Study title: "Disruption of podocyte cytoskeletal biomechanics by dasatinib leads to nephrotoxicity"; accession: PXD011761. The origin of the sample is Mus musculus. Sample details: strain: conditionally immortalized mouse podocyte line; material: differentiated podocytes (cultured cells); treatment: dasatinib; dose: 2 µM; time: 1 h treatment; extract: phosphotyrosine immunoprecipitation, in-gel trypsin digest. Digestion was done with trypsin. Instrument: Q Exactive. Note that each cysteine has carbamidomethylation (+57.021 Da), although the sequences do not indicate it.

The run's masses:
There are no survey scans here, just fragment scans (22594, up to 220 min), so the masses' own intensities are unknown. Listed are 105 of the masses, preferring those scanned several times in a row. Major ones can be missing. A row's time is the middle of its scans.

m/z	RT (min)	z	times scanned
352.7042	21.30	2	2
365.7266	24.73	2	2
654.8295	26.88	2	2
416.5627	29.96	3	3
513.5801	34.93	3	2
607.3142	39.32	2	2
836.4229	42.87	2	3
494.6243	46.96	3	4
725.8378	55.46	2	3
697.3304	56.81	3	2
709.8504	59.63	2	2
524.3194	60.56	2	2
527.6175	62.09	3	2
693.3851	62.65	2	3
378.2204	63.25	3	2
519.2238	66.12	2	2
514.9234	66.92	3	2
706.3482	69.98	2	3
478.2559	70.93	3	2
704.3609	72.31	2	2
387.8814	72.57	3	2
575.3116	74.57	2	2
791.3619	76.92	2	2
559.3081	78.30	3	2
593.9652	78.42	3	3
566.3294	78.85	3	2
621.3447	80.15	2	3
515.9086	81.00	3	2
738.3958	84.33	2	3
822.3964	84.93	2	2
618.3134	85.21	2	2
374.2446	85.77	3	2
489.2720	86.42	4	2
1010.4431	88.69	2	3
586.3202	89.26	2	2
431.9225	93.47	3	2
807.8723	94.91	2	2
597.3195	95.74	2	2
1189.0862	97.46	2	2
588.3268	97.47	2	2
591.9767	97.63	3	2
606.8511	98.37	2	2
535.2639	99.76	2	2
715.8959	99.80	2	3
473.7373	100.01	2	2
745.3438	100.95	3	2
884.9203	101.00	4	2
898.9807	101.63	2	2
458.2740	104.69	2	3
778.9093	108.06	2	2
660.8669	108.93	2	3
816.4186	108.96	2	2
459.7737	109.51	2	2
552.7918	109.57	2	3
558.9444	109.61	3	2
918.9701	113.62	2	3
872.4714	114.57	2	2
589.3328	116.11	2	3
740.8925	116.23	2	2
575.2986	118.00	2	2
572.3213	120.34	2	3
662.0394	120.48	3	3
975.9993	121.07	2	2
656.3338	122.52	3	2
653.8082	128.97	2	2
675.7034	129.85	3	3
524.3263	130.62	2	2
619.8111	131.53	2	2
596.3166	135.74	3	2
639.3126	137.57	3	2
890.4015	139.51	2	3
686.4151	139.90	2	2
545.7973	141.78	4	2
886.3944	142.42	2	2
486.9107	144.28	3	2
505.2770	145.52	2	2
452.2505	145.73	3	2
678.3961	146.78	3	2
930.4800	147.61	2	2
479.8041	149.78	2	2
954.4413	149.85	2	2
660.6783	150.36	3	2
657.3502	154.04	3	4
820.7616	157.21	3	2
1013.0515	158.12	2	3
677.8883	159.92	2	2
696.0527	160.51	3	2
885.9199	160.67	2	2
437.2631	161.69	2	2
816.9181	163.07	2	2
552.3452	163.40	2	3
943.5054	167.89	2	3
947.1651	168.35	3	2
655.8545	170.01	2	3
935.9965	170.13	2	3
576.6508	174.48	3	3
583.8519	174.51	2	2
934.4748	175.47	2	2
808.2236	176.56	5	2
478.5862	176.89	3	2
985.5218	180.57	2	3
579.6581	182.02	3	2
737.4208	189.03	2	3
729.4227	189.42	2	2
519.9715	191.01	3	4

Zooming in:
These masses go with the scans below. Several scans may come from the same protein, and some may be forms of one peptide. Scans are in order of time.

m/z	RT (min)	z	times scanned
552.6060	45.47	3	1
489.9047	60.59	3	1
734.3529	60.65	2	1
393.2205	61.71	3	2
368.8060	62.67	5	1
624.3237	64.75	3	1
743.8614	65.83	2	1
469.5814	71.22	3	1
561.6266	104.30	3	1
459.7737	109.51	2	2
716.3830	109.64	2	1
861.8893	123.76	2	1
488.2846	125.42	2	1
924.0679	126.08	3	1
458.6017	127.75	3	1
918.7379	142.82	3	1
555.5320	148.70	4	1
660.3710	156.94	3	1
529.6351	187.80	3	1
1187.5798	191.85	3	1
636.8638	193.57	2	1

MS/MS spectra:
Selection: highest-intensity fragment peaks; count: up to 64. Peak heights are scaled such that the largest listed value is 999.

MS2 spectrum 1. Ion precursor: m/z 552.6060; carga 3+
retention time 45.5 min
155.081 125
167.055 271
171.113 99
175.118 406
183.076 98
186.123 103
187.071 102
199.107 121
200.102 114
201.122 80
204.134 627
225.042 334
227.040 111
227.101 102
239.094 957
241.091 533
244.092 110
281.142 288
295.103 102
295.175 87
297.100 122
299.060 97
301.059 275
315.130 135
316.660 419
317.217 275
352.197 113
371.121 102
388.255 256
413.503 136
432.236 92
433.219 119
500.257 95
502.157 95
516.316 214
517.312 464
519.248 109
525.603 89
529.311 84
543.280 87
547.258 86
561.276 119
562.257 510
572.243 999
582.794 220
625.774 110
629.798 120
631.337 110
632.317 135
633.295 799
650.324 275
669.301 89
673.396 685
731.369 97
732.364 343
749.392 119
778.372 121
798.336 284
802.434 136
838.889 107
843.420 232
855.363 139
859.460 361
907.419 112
Peaks accounted for: y2 (204.134) | y3 (317.217) | y4 (388.255) | y5 (516.316) | y6 (631.337) | y7 (778.372) | y8 (907.419) | b2 (200.102) | b6 (650.324) | b7 (749.392) | y2-H2O (186.123) | y8-CH4SO (843.420) | b2-NH3 (183.076) | b3-H2O (295.175) | b4-H2O (432.236) | b4-NH3 (433.219) | b5-H2O (561.276) | b5-NH3 (562.257) | b5-H2O++ (281.142) | b6-H2O (632.317) | b6-NH3 (633.295) | b6-H2O++ (316.660) | b7-NH3 (732.364) | b11-H2O++ (625.774) | int(DQA) (315.130)
Ranked matches:
- QALHEAVEM[+15.9949]DQAIGK	almost certain
Protein: Alkaline phosphatase, tissue-nonspecific isozyme (Alpl, P09242)
Probable second peptide in the scan: RGDGADPEGEGVTLQR, charge 3, m/z 552.94; its peaks: y1 (175.118) | b6 (572.243) | y6 (673.396) | b8 (798.336) | y7 (802.434) | y8 (859.460)

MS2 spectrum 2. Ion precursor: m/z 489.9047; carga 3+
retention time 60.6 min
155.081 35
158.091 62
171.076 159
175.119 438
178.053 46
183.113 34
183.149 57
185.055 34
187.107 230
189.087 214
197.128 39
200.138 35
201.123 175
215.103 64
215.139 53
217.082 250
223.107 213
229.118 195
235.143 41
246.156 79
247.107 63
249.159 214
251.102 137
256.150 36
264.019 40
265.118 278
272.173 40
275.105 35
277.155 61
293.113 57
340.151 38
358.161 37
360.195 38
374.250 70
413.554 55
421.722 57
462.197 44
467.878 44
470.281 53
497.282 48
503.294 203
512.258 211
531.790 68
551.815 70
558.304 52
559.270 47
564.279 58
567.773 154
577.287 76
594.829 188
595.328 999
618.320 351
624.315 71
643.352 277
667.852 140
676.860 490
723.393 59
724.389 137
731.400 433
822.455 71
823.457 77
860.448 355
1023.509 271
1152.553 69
Peaks accounted for: y1 (175.119) | y2 (246.156) | y3 (374.250) | y4 (503.294) | y5 (618.320) | y6 (731.400) | y7 (860.448) | y8 (1023.509) | y8++ (512.258) | y9 (1152.553) | b2 (217.082) | y1-NH3 (158.091) | y7-H2O++ (421.722) | y9-H2O++ (567.773) | a2 (189.087) | int(ELD-H2O) (340.151) | int(ELD) (358.161)
Ranked matches:
- TDVEYELDEKAR	almost certain
Protein: Alkaline phosphatase, tissue-nonspecific isozyme (Alpl, P09242)

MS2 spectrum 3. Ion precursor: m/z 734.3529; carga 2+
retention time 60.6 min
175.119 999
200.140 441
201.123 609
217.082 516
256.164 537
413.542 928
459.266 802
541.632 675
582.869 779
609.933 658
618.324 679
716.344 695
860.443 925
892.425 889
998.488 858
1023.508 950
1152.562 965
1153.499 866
The same neutral mass as scan 2, in a different charge state and at about the same time. Recurring here: that scan's b2, y1, y5, y7, y8 and y9.
Peaks accounted for: y1 (175.119) | y5 (618.324) | y7 (860.443) | y8 (1023.508) | y9 (1152.562) | b2 (217.082)
Ranked matches:
- TDVEYELDEKAR	almost certain
Protein: Alkaline phosphatase, tissue-nonspecific isozyme (Alpl, P09242)

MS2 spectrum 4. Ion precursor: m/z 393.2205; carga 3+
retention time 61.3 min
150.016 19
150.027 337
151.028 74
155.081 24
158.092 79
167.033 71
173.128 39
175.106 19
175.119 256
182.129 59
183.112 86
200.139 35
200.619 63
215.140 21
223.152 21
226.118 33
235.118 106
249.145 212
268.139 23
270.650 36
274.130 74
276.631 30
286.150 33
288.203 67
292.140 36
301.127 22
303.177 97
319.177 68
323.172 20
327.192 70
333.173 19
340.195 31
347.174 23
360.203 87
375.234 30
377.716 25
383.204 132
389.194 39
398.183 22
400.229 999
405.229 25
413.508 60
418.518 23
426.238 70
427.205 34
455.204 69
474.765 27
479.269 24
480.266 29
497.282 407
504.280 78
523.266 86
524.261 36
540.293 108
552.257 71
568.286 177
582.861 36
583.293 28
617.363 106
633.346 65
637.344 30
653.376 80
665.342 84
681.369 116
Peaks accounted for: y1 (175.119) | y3 (303.177) | y4 (400.229) | y4++ (200.619) | y5 (497.282) | y5++ (249.145) | b2 (155.081) | b3 (292.140) | b4 (455.204) | b5 (568.286) | b6 (681.369) | y1-NH3 (158.092) | y3-NH3 (286.150) | y4-NH3 (383.204) | b3-H2O (274.130) | a4 (427.205) | a5 (540.293) | a6 (653.376) | int(PGA) (226.118) | int(PH) (235.118) | int(HY) (301.127) | int(PPGA) (323.172) | int(PHY) (398.183)
Ranked matches:
- GPHYLLPPGAR	almost certain
Protein: Tumor suppressor ARF (Cdkn2a, Q64364)

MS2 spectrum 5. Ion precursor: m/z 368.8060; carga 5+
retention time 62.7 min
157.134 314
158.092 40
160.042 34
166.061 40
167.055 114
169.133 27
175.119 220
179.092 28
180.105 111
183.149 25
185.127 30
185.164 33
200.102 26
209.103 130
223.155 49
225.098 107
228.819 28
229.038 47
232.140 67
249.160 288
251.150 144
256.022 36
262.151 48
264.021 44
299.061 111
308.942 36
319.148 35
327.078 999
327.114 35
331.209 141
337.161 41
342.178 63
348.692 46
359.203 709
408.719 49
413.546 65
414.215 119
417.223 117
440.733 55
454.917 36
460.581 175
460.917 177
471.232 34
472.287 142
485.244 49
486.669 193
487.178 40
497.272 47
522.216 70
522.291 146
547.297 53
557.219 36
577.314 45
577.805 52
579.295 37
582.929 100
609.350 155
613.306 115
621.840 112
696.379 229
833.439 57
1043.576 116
Peaks accounted for: y1 (175.119) | y2 (262.151) | y3 (359.203) | y3++ (180.105) | y4 (472.287) | y5 (609.350) | y6 (696.379) | y6++ (348.692) | y7 (833.439) | y7++ (417.223) | y9 (1043.576) | y9++ (522.291) | y11++ (621.840) | y12+++ (460.581) | b2 (185.127) | y1-NH3 (158.092) | y3-NH3 (342.178) | y10-H2O++ (577.314) | y10-NH3++ (577.805) | a2 (157.134) | int(AQ) (200.102) | int(HA) (209.103) | int(IH-CO) (223.155) | int(HS) (225.098) | int(IH) (251.150) | int(HAQ) (337.161) | int(YIH) (414.215) | y12+++ isotope (460.917)
Ranked matches:
- ALYIHAQPLHSHLPSR	almost certain
Protein: Caspase recruitment domain-containing protein 19 (Card19, Q9D1I2)

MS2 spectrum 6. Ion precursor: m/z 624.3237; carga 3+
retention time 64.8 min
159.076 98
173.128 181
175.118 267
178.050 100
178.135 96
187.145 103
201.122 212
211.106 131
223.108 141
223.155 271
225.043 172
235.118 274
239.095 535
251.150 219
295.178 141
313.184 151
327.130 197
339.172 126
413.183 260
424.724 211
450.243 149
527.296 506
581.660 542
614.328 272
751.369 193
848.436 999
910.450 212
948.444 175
Peaks accounted for: y1 (175.118) | y5 (527.296) | y6 (614.328) | y8 (848.436) | y8++ (424.724) | b2 (251.150) | b4 (450.243) | b8 (910.450) | b6-NH3++ (339.172) | a2 (223.155) | int(SI-CO) (173.128) | int(SI) (201.122) | int(PH) (235.118)
Ranked matches:
- HLAQIMESIPHSPGPTR	highly likely
Protein: Glutaminyl-peptide cyclotransferase-like protein (Qpctl, Q8BH73)

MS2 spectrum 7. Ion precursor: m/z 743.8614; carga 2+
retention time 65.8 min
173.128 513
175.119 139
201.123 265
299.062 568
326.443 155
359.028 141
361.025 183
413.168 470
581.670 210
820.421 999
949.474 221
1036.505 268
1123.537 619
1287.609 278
Peaks accounted for: y1 (175.119) | y9 (1036.505) | y10 (1123.537) | b2 (201.123) | b9 (949.474) | a2 (173.128)
Ranked matches:
- SLYSTSPRGTMMR	highly likely
Protein: Glutamate receptor-interacting protein 1 (Grip1, Q925T6)

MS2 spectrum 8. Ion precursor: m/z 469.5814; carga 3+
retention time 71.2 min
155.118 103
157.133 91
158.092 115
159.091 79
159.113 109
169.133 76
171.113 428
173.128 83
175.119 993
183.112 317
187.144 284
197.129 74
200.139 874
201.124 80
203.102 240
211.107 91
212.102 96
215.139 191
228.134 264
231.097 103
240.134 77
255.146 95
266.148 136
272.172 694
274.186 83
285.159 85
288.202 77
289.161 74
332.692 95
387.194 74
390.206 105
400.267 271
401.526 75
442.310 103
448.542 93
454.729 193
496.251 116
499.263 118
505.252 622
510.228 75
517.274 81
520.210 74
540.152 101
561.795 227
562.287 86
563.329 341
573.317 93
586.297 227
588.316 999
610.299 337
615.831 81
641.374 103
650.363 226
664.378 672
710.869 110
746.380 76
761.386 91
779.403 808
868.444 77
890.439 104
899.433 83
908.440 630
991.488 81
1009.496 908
Peaks accounted for: y1 (175.119) | y2 (272.172) | y3 (400.267) | y4 (563.329) | y5 (664.378) | y5++ (332.692) | y6 (779.403) | y6++ (390.206) | y7 (908.440) | y7++ (454.729) | y8 (1009.496) | y8++ (505.252) | y9++ (561.795) | b2 (171.113) | b3 (285.159) | y1-NH3 (158.092) | y2-NH3 (255.146) | y7-H2O (890.439) | y8-H2O (991.488) | y10-NH3++ (610.299) | int(LT-CO) (187.144) | int(LT-H2O) (197.129) | int(LN-CO) (200.139) | int(TE-CO) (203.102) | int(LT) (215.139) | int(LN) (228.134) | int(TE) (231.097)
Ranked matches:
- GLNLTEDTYKPR	almost certain
Protein: Galectin-3-binding protein (Lgals3bp, Q07797)

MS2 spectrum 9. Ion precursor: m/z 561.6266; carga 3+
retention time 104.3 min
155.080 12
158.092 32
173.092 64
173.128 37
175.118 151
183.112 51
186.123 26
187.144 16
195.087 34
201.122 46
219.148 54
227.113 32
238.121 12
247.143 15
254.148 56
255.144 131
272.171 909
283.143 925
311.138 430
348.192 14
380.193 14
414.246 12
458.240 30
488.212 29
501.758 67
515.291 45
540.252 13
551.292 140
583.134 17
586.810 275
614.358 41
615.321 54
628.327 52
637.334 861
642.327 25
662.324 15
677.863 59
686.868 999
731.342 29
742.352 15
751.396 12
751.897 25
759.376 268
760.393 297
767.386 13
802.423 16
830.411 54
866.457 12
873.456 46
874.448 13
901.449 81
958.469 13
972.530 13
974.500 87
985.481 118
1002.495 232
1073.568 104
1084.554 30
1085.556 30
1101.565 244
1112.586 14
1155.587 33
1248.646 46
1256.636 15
Peaks accounted for: y1 (175.118) | y2 (272.171) | y6 (662.324) | y7 (759.376) | y7++ (380.193) | y9++ (501.758) | y10++ (551.292) | y11++ (586.810) | y12++ (637.334) | y13++ (686.868) | b2 (311.138) | y1-NH3 (158.092) | y2-NH3 (255.144) | y7-NH3 (742.352) | y9-NH3 (985.481) | y10-NH3 (1084.554) | y11-NH3 (1155.587) | y12-NH3 (1256.636) | y12-H2O++ (628.327) | y13-H2O++ (677.863) | y14-H2O++ (751.396) | a2 (283.143) | int(PG) (155.080) | int(TA) (173.092) | int(VT-CO) (173.128) | int(VT-H2O) (183.112) | int(VT) (201.122) | int(FV-CO) (219.148) | int(FV) (247.143) | int(FVT) (348.192) | int(AVSR) (414.246) | int(PGFGE) (488.212) | y10-NH3 isotope (1085.556)
Ranked matches:
- YFVTAVSRPGFGEPR	almost certain
Protein: a variant or close relative of H-2 class I histocompatibility antigen, K-B alpha chain (H2-K1, P01901)

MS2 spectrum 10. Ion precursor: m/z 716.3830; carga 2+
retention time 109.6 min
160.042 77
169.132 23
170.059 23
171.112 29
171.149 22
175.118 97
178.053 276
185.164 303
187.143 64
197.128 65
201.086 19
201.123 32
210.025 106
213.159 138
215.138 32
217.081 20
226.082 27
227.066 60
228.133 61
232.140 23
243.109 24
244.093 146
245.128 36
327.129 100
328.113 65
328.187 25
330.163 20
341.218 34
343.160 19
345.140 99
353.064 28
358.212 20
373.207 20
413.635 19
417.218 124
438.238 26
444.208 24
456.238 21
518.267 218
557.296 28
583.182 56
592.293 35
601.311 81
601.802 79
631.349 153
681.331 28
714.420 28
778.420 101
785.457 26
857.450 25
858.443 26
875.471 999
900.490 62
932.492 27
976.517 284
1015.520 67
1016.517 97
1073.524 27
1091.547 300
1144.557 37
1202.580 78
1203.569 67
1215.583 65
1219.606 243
Peaks accounted for: y1 (175.118) | y2 (232.140) | y4 (417.218) | y5 (518.267) | y6 (631.349) | y7 (778.420) | y8 (875.471) | y8++ (438.238) | y9 (976.517) | y10 (1091.547) | y11 (1219.606) | b2 (213.159) | b3 (341.218) | b5 (557.296) | y8-NH3 (858.443) | y10-H2O (1073.524) | y11-NH3 (1202.580) | a2 (185.164) | int(LT-CO) (187.143) | int(LT-H2O) (197.128) | int(LT) (215.138) | int(DT) (217.081) | int(VQ) (228.133) | int(GQG) (243.109) | int(QD) (244.093) | int(PF) (245.128) | int(QDT-H2O) (327.129) | int(VQD) (343.160) | int(QDT) (345.140) | int(PFL) (358.212) | int(VQDT) (444.208)
Ranked matches:
- LVQDTPFLTGQGR	almost certain
Protein: Caspase recruitment domain-containing protein 19 (Card19, Q9D1I2)

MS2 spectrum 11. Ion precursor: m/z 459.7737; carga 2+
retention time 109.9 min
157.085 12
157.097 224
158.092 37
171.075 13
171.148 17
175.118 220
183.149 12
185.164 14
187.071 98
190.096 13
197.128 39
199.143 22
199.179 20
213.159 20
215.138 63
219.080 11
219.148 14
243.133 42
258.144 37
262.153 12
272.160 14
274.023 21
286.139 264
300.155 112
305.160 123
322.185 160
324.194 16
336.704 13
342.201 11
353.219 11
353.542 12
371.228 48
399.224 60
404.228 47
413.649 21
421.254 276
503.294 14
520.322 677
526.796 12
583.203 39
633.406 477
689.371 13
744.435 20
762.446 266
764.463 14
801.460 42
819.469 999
Peaks accounted for: y1 (175.118) | y2 (322.185) | y3 (421.254) | y4 (520.322) | y5 (633.406) | y6 (762.446) | y7 (819.469) | b2 (157.097) | b3 (286.139) | b4 (399.224) | y1-NH3 (158.092) | y2-NH3 (305.160) | y3-NH3 (404.228) | y4-NH3 (503.294) | y7-H2O (801.460) | a3 (258.144) | a4 (371.228) | int(VV-CO) (171.148) | int(IV-CO) (185.164) | int(GE) (187.071) | int(VV) (199.143) | int(IV) (213.159) | int(EI-CO) (215.138) | int(EI) (243.133) | int(GEI) (300.155) | int(EIV) (342.201)
Ranked matches:
- VGEIVVFR	almost certain
Protein: Signal peptidase complex catalytic subunit SEC11A (Sec11a, Q9R0P6)

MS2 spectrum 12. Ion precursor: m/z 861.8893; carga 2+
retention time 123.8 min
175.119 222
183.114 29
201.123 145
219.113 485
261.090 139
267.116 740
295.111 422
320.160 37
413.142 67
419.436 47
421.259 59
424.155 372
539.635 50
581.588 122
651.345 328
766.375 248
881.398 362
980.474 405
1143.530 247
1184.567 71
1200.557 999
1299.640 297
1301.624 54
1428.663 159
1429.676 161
Peaks accounted for: y1 (175.119) | y3 (421.259) | y5 (651.345) | y6 (766.375) | y7 (881.398) | y8 (980.474) | y9 (1143.530) | y10 (1200.557) | y11 (1299.640) | y12 (1428.663) | b2 (295.111) | b3 (424.155) | a2 (267.116) | int(ME) (261.090) | int(VGY) (320.160) | y12 isotope (1429.676)
Ranked matches:
- YMEVGYVDDTEFVR	almost certain
Protein: H-2 class I histocompatibility antigen, K-B alpha chain (H2-K1, P01901)

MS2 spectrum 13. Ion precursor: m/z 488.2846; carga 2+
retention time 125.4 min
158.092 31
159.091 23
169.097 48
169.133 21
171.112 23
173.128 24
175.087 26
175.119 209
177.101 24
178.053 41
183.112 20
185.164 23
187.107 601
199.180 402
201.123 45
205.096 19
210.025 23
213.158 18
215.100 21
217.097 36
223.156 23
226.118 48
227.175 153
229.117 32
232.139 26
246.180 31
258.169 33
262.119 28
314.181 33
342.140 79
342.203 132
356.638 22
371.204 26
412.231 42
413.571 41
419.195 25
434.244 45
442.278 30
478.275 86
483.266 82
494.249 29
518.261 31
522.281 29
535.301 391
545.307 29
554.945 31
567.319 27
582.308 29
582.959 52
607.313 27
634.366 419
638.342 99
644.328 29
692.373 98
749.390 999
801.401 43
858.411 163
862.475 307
Peaks accounted for: y1 (175.119) | y2 (232.139) | y4 (478.275) | y5 (535.301) | y6 (634.366) | y7 (749.390) | y8 (862.475) | b2 (227.175) | b3 (342.203) | y1-NH3 (158.092) | y3-NH3 (314.181) | a2 (199.180) | int(GF-CO) (177.101) | int(LD-CO) (201.123) | int(GF) (205.096) | int(LD) (229.117) | int(DVGF) (419.195)
Ranked matches:
- ILDVGFVGR	almost certain
Protein: Mitochondrial import inner membrane translocase subunit Tim29 (Timm29, Q8BGX2)

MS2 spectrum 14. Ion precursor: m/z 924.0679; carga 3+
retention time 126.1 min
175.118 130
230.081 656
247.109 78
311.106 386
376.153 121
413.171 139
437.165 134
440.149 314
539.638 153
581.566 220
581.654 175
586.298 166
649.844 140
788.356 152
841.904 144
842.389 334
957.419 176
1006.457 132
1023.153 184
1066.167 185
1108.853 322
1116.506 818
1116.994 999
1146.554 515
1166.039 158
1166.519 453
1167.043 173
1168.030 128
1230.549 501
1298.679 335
Peaks accounted for: y1 (175.118) | y5 (586.298) | y7 (788.356) | y14++ (841.904) | y17++ (1006.457) | y19++ (1116.506) | y20++ (1166.039) | y21++ (1230.549) | b2 (311.106) | b3 (440.149) | b2-CH4SO (247.109) | b3-CH4SO (376.153)
Ranked matches:
- YM[+15.9949]EVGYVDDTEFVRFDSDAENPR	highly likely
Protein: H-2 class I histocompatibility antigen, K-B alpha chain (H2-K1, P01901)

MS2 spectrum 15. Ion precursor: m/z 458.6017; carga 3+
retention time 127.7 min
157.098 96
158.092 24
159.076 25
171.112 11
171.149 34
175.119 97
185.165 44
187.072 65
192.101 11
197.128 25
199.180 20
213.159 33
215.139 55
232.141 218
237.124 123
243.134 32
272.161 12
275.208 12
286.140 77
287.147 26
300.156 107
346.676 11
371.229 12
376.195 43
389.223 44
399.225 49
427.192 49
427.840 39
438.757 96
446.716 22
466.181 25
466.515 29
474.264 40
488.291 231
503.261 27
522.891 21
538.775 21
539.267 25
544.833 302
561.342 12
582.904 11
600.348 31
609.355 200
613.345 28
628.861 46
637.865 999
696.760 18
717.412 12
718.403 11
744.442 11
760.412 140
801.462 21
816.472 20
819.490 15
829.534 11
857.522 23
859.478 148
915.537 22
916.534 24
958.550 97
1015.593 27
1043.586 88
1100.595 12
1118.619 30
Against scan 11, the neutral mass is about 455.25 Da heavier. The peaks in common include scan 11's b2, b3, b4 and y1.
Peaks accounted for: y1 (175.119) | y2 (232.141) | y4 (474.264) | y6++ (389.223) | y7++ (438.757) | y8++ (488.291) | y9++ (544.833) | y10++ (609.355) | y11++ (637.865) | b2 (157.098) | b3 (286.140) | b4 (399.225) | b11++ (600.348) | y1-NH3 (158.092) | y5-NH3 (613.345) | y6-NH3 (760.412) | y7-NH3 (859.478) | y8-NH3 (958.550) | y11-H2O++ (628.861) | a4 (371.229) | int(GE-CO) (159.076) | int(IV-CO) (185.165) | int(GE) (187.072) | int(IV) (213.159) | int(EI-CO) (215.139) | int(EI) (243.134) | int(GEI) (300.156)
Ranked matches:
- VGEIVVFRIEGR	almost certain
Protein: Signal peptidase complex catalytic subunit SEC11A (Sec11a, Q9R0P6)

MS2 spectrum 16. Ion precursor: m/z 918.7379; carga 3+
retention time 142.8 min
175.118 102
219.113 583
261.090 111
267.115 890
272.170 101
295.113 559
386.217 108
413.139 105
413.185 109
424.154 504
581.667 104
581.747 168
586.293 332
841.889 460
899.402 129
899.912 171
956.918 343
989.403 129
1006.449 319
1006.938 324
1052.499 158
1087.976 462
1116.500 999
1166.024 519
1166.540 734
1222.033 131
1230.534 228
Compared with scan 14, the neutral mass is about 15.99 Da lighter. The peaks in common include scan 14's y1, y5, y14++, y17++, y19++, y20++ and y21++. Moved by the same mass: scan 14's b2 to 295.113, b3 to 424.154.
Peaks accounted for: y1 (175.118) | y2 (272.170) | y3 (386.217) | y5 (586.293) | y14++ (841.889) | y15++ (899.402) | y16++ (956.918) | y17++ (1006.449) | y18++ (1087.976) | y19++ (1116.500) | y20++ (1166.024) | y21++ (1230.534) | b2 (295.113) | b3 (424.154) | y21-NH3++ (1222.033) | a2 (267.115) | int(ME) (261.090)
Ranked matches:
- YMEVGYVDDTEFVRFDSDAENPR	almost certain
Protein: H-2 class I histocompatibility antigen, K-B alpha chain (H2-K1, P01901)

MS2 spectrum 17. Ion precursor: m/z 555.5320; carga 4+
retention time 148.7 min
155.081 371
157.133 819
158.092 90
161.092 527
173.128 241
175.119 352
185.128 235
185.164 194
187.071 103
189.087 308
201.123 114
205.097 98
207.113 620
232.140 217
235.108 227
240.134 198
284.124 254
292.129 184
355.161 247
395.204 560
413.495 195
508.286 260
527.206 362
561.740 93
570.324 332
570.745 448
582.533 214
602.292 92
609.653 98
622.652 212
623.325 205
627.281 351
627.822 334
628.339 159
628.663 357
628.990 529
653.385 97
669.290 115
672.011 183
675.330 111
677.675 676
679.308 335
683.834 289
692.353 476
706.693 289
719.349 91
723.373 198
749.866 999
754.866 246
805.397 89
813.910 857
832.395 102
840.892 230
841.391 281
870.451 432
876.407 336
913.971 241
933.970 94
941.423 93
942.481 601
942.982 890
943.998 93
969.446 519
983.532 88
Peaks accounted for: y1 (175.119) | y2 (232.140) | y3 (395.204) | y4 (508.286) | y6 (723.373) | y7 (870.451) | y8 (983.532) | y9++ (570.324) | y10++ (627.822) | y11++ (692.353) | y12++ (749.866) | y13++ (813.910) | y15++ (913.971) | y15+++ (609.653) | y16++ (942.481) | y16+++ (628.663) | y17+++ (677.675) | y18+++ (706.693) | b2 (189.087) | b12++ (675.330) | y1-NH3 (158.092) | y11-NH3++ (683.834) | y13-NH3++ (805.397) | y16-NH3++ (933.970) | a2 (161.092) | int(SL-CO) (173.128) | int(SL) (201.123) | int(FG) (205.097) | int(SF-CO) (207.113) | int(SF) (235.108) | int(SFG) (292.129) | y16++ isotope (942.982)
Ranked matches:
- TSFGSLKDEDRIFTNLYGR	almost certain
Protein: NADH dehydrogenase [ubiquinone] flavoprotein 1, mitochondrial (Ndufv1, Q91YT0)

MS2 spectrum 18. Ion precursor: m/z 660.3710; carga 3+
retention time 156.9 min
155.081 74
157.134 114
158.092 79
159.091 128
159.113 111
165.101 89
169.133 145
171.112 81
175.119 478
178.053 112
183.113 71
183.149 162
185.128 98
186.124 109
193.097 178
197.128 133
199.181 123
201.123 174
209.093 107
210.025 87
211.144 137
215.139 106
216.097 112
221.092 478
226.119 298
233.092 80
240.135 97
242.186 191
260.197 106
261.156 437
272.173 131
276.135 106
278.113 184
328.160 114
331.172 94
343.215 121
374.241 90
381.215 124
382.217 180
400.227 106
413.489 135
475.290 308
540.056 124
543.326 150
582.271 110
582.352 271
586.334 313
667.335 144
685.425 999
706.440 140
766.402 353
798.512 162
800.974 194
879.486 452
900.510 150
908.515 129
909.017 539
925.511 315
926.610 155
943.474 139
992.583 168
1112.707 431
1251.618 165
Peaks accounted for: y2 (261.156) | y3 (374.241) | y4 (475.290) | y6 (685.425) | y6++ (343.215) | y7 (798.512) | y8 (926.610) | y10 (1112.707) | y14++ (800.974) | y17++ (908.515) | b2 (221.092) | b3 (278.113) | a2 (193.097) | int(GGT) (216.097)
Ranked matches:
- YGGTFQNVSVKLPITLNK	almost certain
Protein: AP-2 complex subunit alpha-2 (Ap2a2, P17427)

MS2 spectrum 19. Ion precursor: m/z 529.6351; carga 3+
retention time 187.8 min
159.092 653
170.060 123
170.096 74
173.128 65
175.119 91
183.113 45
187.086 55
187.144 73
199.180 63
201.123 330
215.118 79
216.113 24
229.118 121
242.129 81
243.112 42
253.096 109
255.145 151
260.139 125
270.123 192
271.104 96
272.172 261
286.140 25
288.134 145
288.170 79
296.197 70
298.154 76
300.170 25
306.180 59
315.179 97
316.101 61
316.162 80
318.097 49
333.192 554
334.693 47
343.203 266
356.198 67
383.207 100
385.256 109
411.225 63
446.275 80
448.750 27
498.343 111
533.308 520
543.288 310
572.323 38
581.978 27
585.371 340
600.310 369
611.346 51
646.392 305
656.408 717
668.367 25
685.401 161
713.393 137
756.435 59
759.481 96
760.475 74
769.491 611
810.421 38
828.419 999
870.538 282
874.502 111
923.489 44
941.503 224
Peaks accounted for: y2 (333.192) | y3 (446.275) | y4 (533.308) | y5 (646.392) | y6 (759.481) | y7 (874.502) | b3 (315.179) | b5 (543.288) | b6 (600.310) | b7 (713.393) | b8 (828.419) | b9 (941.503) | y2-NH3 (316.162) | y13-H2O++ (756.435) | b3-NH3 (298.154) | b9-H2O (923.489) | a7 (685.401) | int(IS-CO) (173.128) | int(IS-H2O) (183.113) | int(IS) (201.123) | int(LD) (229.118) | int(LDG) (286.140) | int(IW) (300.170) | immonium W (159.092)
Ranked matches:
- GTRLDGLDLISIWK	almost certain
Protein: Alkaline phosphatase, tissue-nonspecific isozyme (Alpl, P09242)

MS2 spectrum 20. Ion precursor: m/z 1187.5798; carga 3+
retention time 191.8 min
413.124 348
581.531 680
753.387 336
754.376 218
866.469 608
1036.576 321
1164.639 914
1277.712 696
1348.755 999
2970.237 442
Peaks accounted for: y10 (1164.639) | y11 (1277.712)
Ranked matches:
- ELM[+15.9949]YSGALLFFSHGQQNSAADLSM[+15.9949]LVLESLEK	about even
Protein: Golgi to ER traffic protein 4 homolog (Get4, Q9D1H7), if the peptide is right

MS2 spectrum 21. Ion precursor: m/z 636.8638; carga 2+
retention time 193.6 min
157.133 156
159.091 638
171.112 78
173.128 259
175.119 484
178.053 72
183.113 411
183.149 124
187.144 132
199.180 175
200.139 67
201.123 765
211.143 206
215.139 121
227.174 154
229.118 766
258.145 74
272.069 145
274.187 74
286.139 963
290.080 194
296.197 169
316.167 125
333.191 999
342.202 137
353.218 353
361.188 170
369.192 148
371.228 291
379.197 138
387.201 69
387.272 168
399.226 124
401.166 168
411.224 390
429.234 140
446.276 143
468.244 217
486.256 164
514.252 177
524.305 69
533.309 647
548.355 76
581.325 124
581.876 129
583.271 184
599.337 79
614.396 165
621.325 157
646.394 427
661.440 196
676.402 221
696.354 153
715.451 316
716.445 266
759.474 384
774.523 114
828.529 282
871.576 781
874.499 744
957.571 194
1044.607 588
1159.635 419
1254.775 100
Against scan 19, the neutral mass is about 314.17 Da lighter. Recurring here: scan 19's y2, y3, y4, y5, y6 and y7. Shifted by that mass: that scan's b5 to 229.118 (b2 here), b6 to 286.139 (b3 here), b7 to 399.226 (b4 here), b8 to 514.252 (b5 here).
Peaks accounted for: y2 (333.191) | y3 (446.276) | y4 (533.309) | y5 (646.394) | y6 (759.474) | y7 (874.499) | y9 (1044.607) | y10 (1159.635) | b2 (229.118) | b3 (286.139) | b4 (399.226) | b5 (514.252) | y2-NH3 (316.167) | a2 (201.123) | a3 (258.145) | a4 (371.228) | a5 (486.256) | int(GL) (171.112) | int(LI-CO) (199.180) | int(LI) (227.174) | int(LDL) (342.202) | int(DGLD) (401.166) | int(DLIS) (429.234) | immonium W (159.091)
Ranked matches:
- LDGLDLISIWK	almost certain
Protein: Alkaline phosphatase, tissue-nonspecific isozyme (Alpl, P09242)
Probable second peptide in the scan: VTWAPPPSIELTNLLVR, charge 3, m/z 636.03; its peaks: y1 (175.119) | y2 (274.187) | b3 (387.201) | y3 (387.272) | y5 (614.396) | y7 (828.529) | y8 (957.571)

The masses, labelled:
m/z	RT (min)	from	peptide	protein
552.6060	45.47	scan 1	QALHEAVEM[+15.9949]DQAIGK	Alpl
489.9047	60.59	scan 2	TDVEYELDEKAR	Alpl
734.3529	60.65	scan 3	TDVEYELDEKAR	Alpl
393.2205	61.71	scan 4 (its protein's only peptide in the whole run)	GPHYLLPPGAR	Cdkn2a (rests on one peptide)
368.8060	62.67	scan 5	ALYIHAQPLHSHLPSR	Card19
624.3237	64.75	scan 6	HLAQIMESIPHSPGPTR	Qpctl
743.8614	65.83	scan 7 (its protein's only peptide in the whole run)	SLYSTSPRGTMMR	Grip1 (rests on one peptide)
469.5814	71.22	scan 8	GLNLTEDTYKPR	Lgals3bp
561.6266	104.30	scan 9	YFVTAVSRPGFGEPR	a variant or close relative of H2-K1
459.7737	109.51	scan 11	VGEIVVFR	Sec11a
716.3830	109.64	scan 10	LVQDTPFLTGQGR	Card19
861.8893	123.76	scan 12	YMEVGYVDDTEFVR	H2-K1
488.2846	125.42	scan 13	ILDVGFVGR	Timm29
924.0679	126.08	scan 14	YM[+15.9949]EVGYVDDTEFVRFDSDAENPR	H2-K1
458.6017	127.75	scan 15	VGEIVVFRIEGR	Sec11a
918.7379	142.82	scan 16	YMEVGYVDDTEFVRFDSDAENPR	H2-K1
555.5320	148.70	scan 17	TSFGSLKDEDRIFTNLYGR	Ndufv1
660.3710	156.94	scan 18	YGGTFQNVSVKLPITLNK	Ap2a2
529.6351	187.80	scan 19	GTRLDGLDLISIWK	Alpl
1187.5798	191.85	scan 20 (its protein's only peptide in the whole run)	ELM[+15.9949]YSGALLFFSHGQQNSAADLSM[+15.9949]LVLESLEK (uncertain)	Get4, if the peptide is right (rests on one peptide)
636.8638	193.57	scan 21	LDGLDLISIWK	Alpl

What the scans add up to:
- Scans 1, 2, 3, 19 and 21: 4 peptides of Alkaline phosphatase, tissue-nonspecific isozyme (Alpl, P09242). These scans cover residues 232-257 and 347-361 of its 524 residues.
- Scans 5 and 10: 2 peptides of Caspase recruitment domain-containing protein 19 (Card19, Q9D1I2). These scans cover residues 10-22 and 83-98 of its 183 residues.
- Scans 9, 12, 14 and 16: 3 peptides of H-2 class I histocompatibility antigen, K-B alpha chain (H2-K1, P01901) or of its close relatives.
- Scans 11 and 15: 2 peptides of Signal peptidase complex catalytic subunit SEC11A (Sec11a, Q9R0P6). These scans cover residues 79-90 of its 179 residues.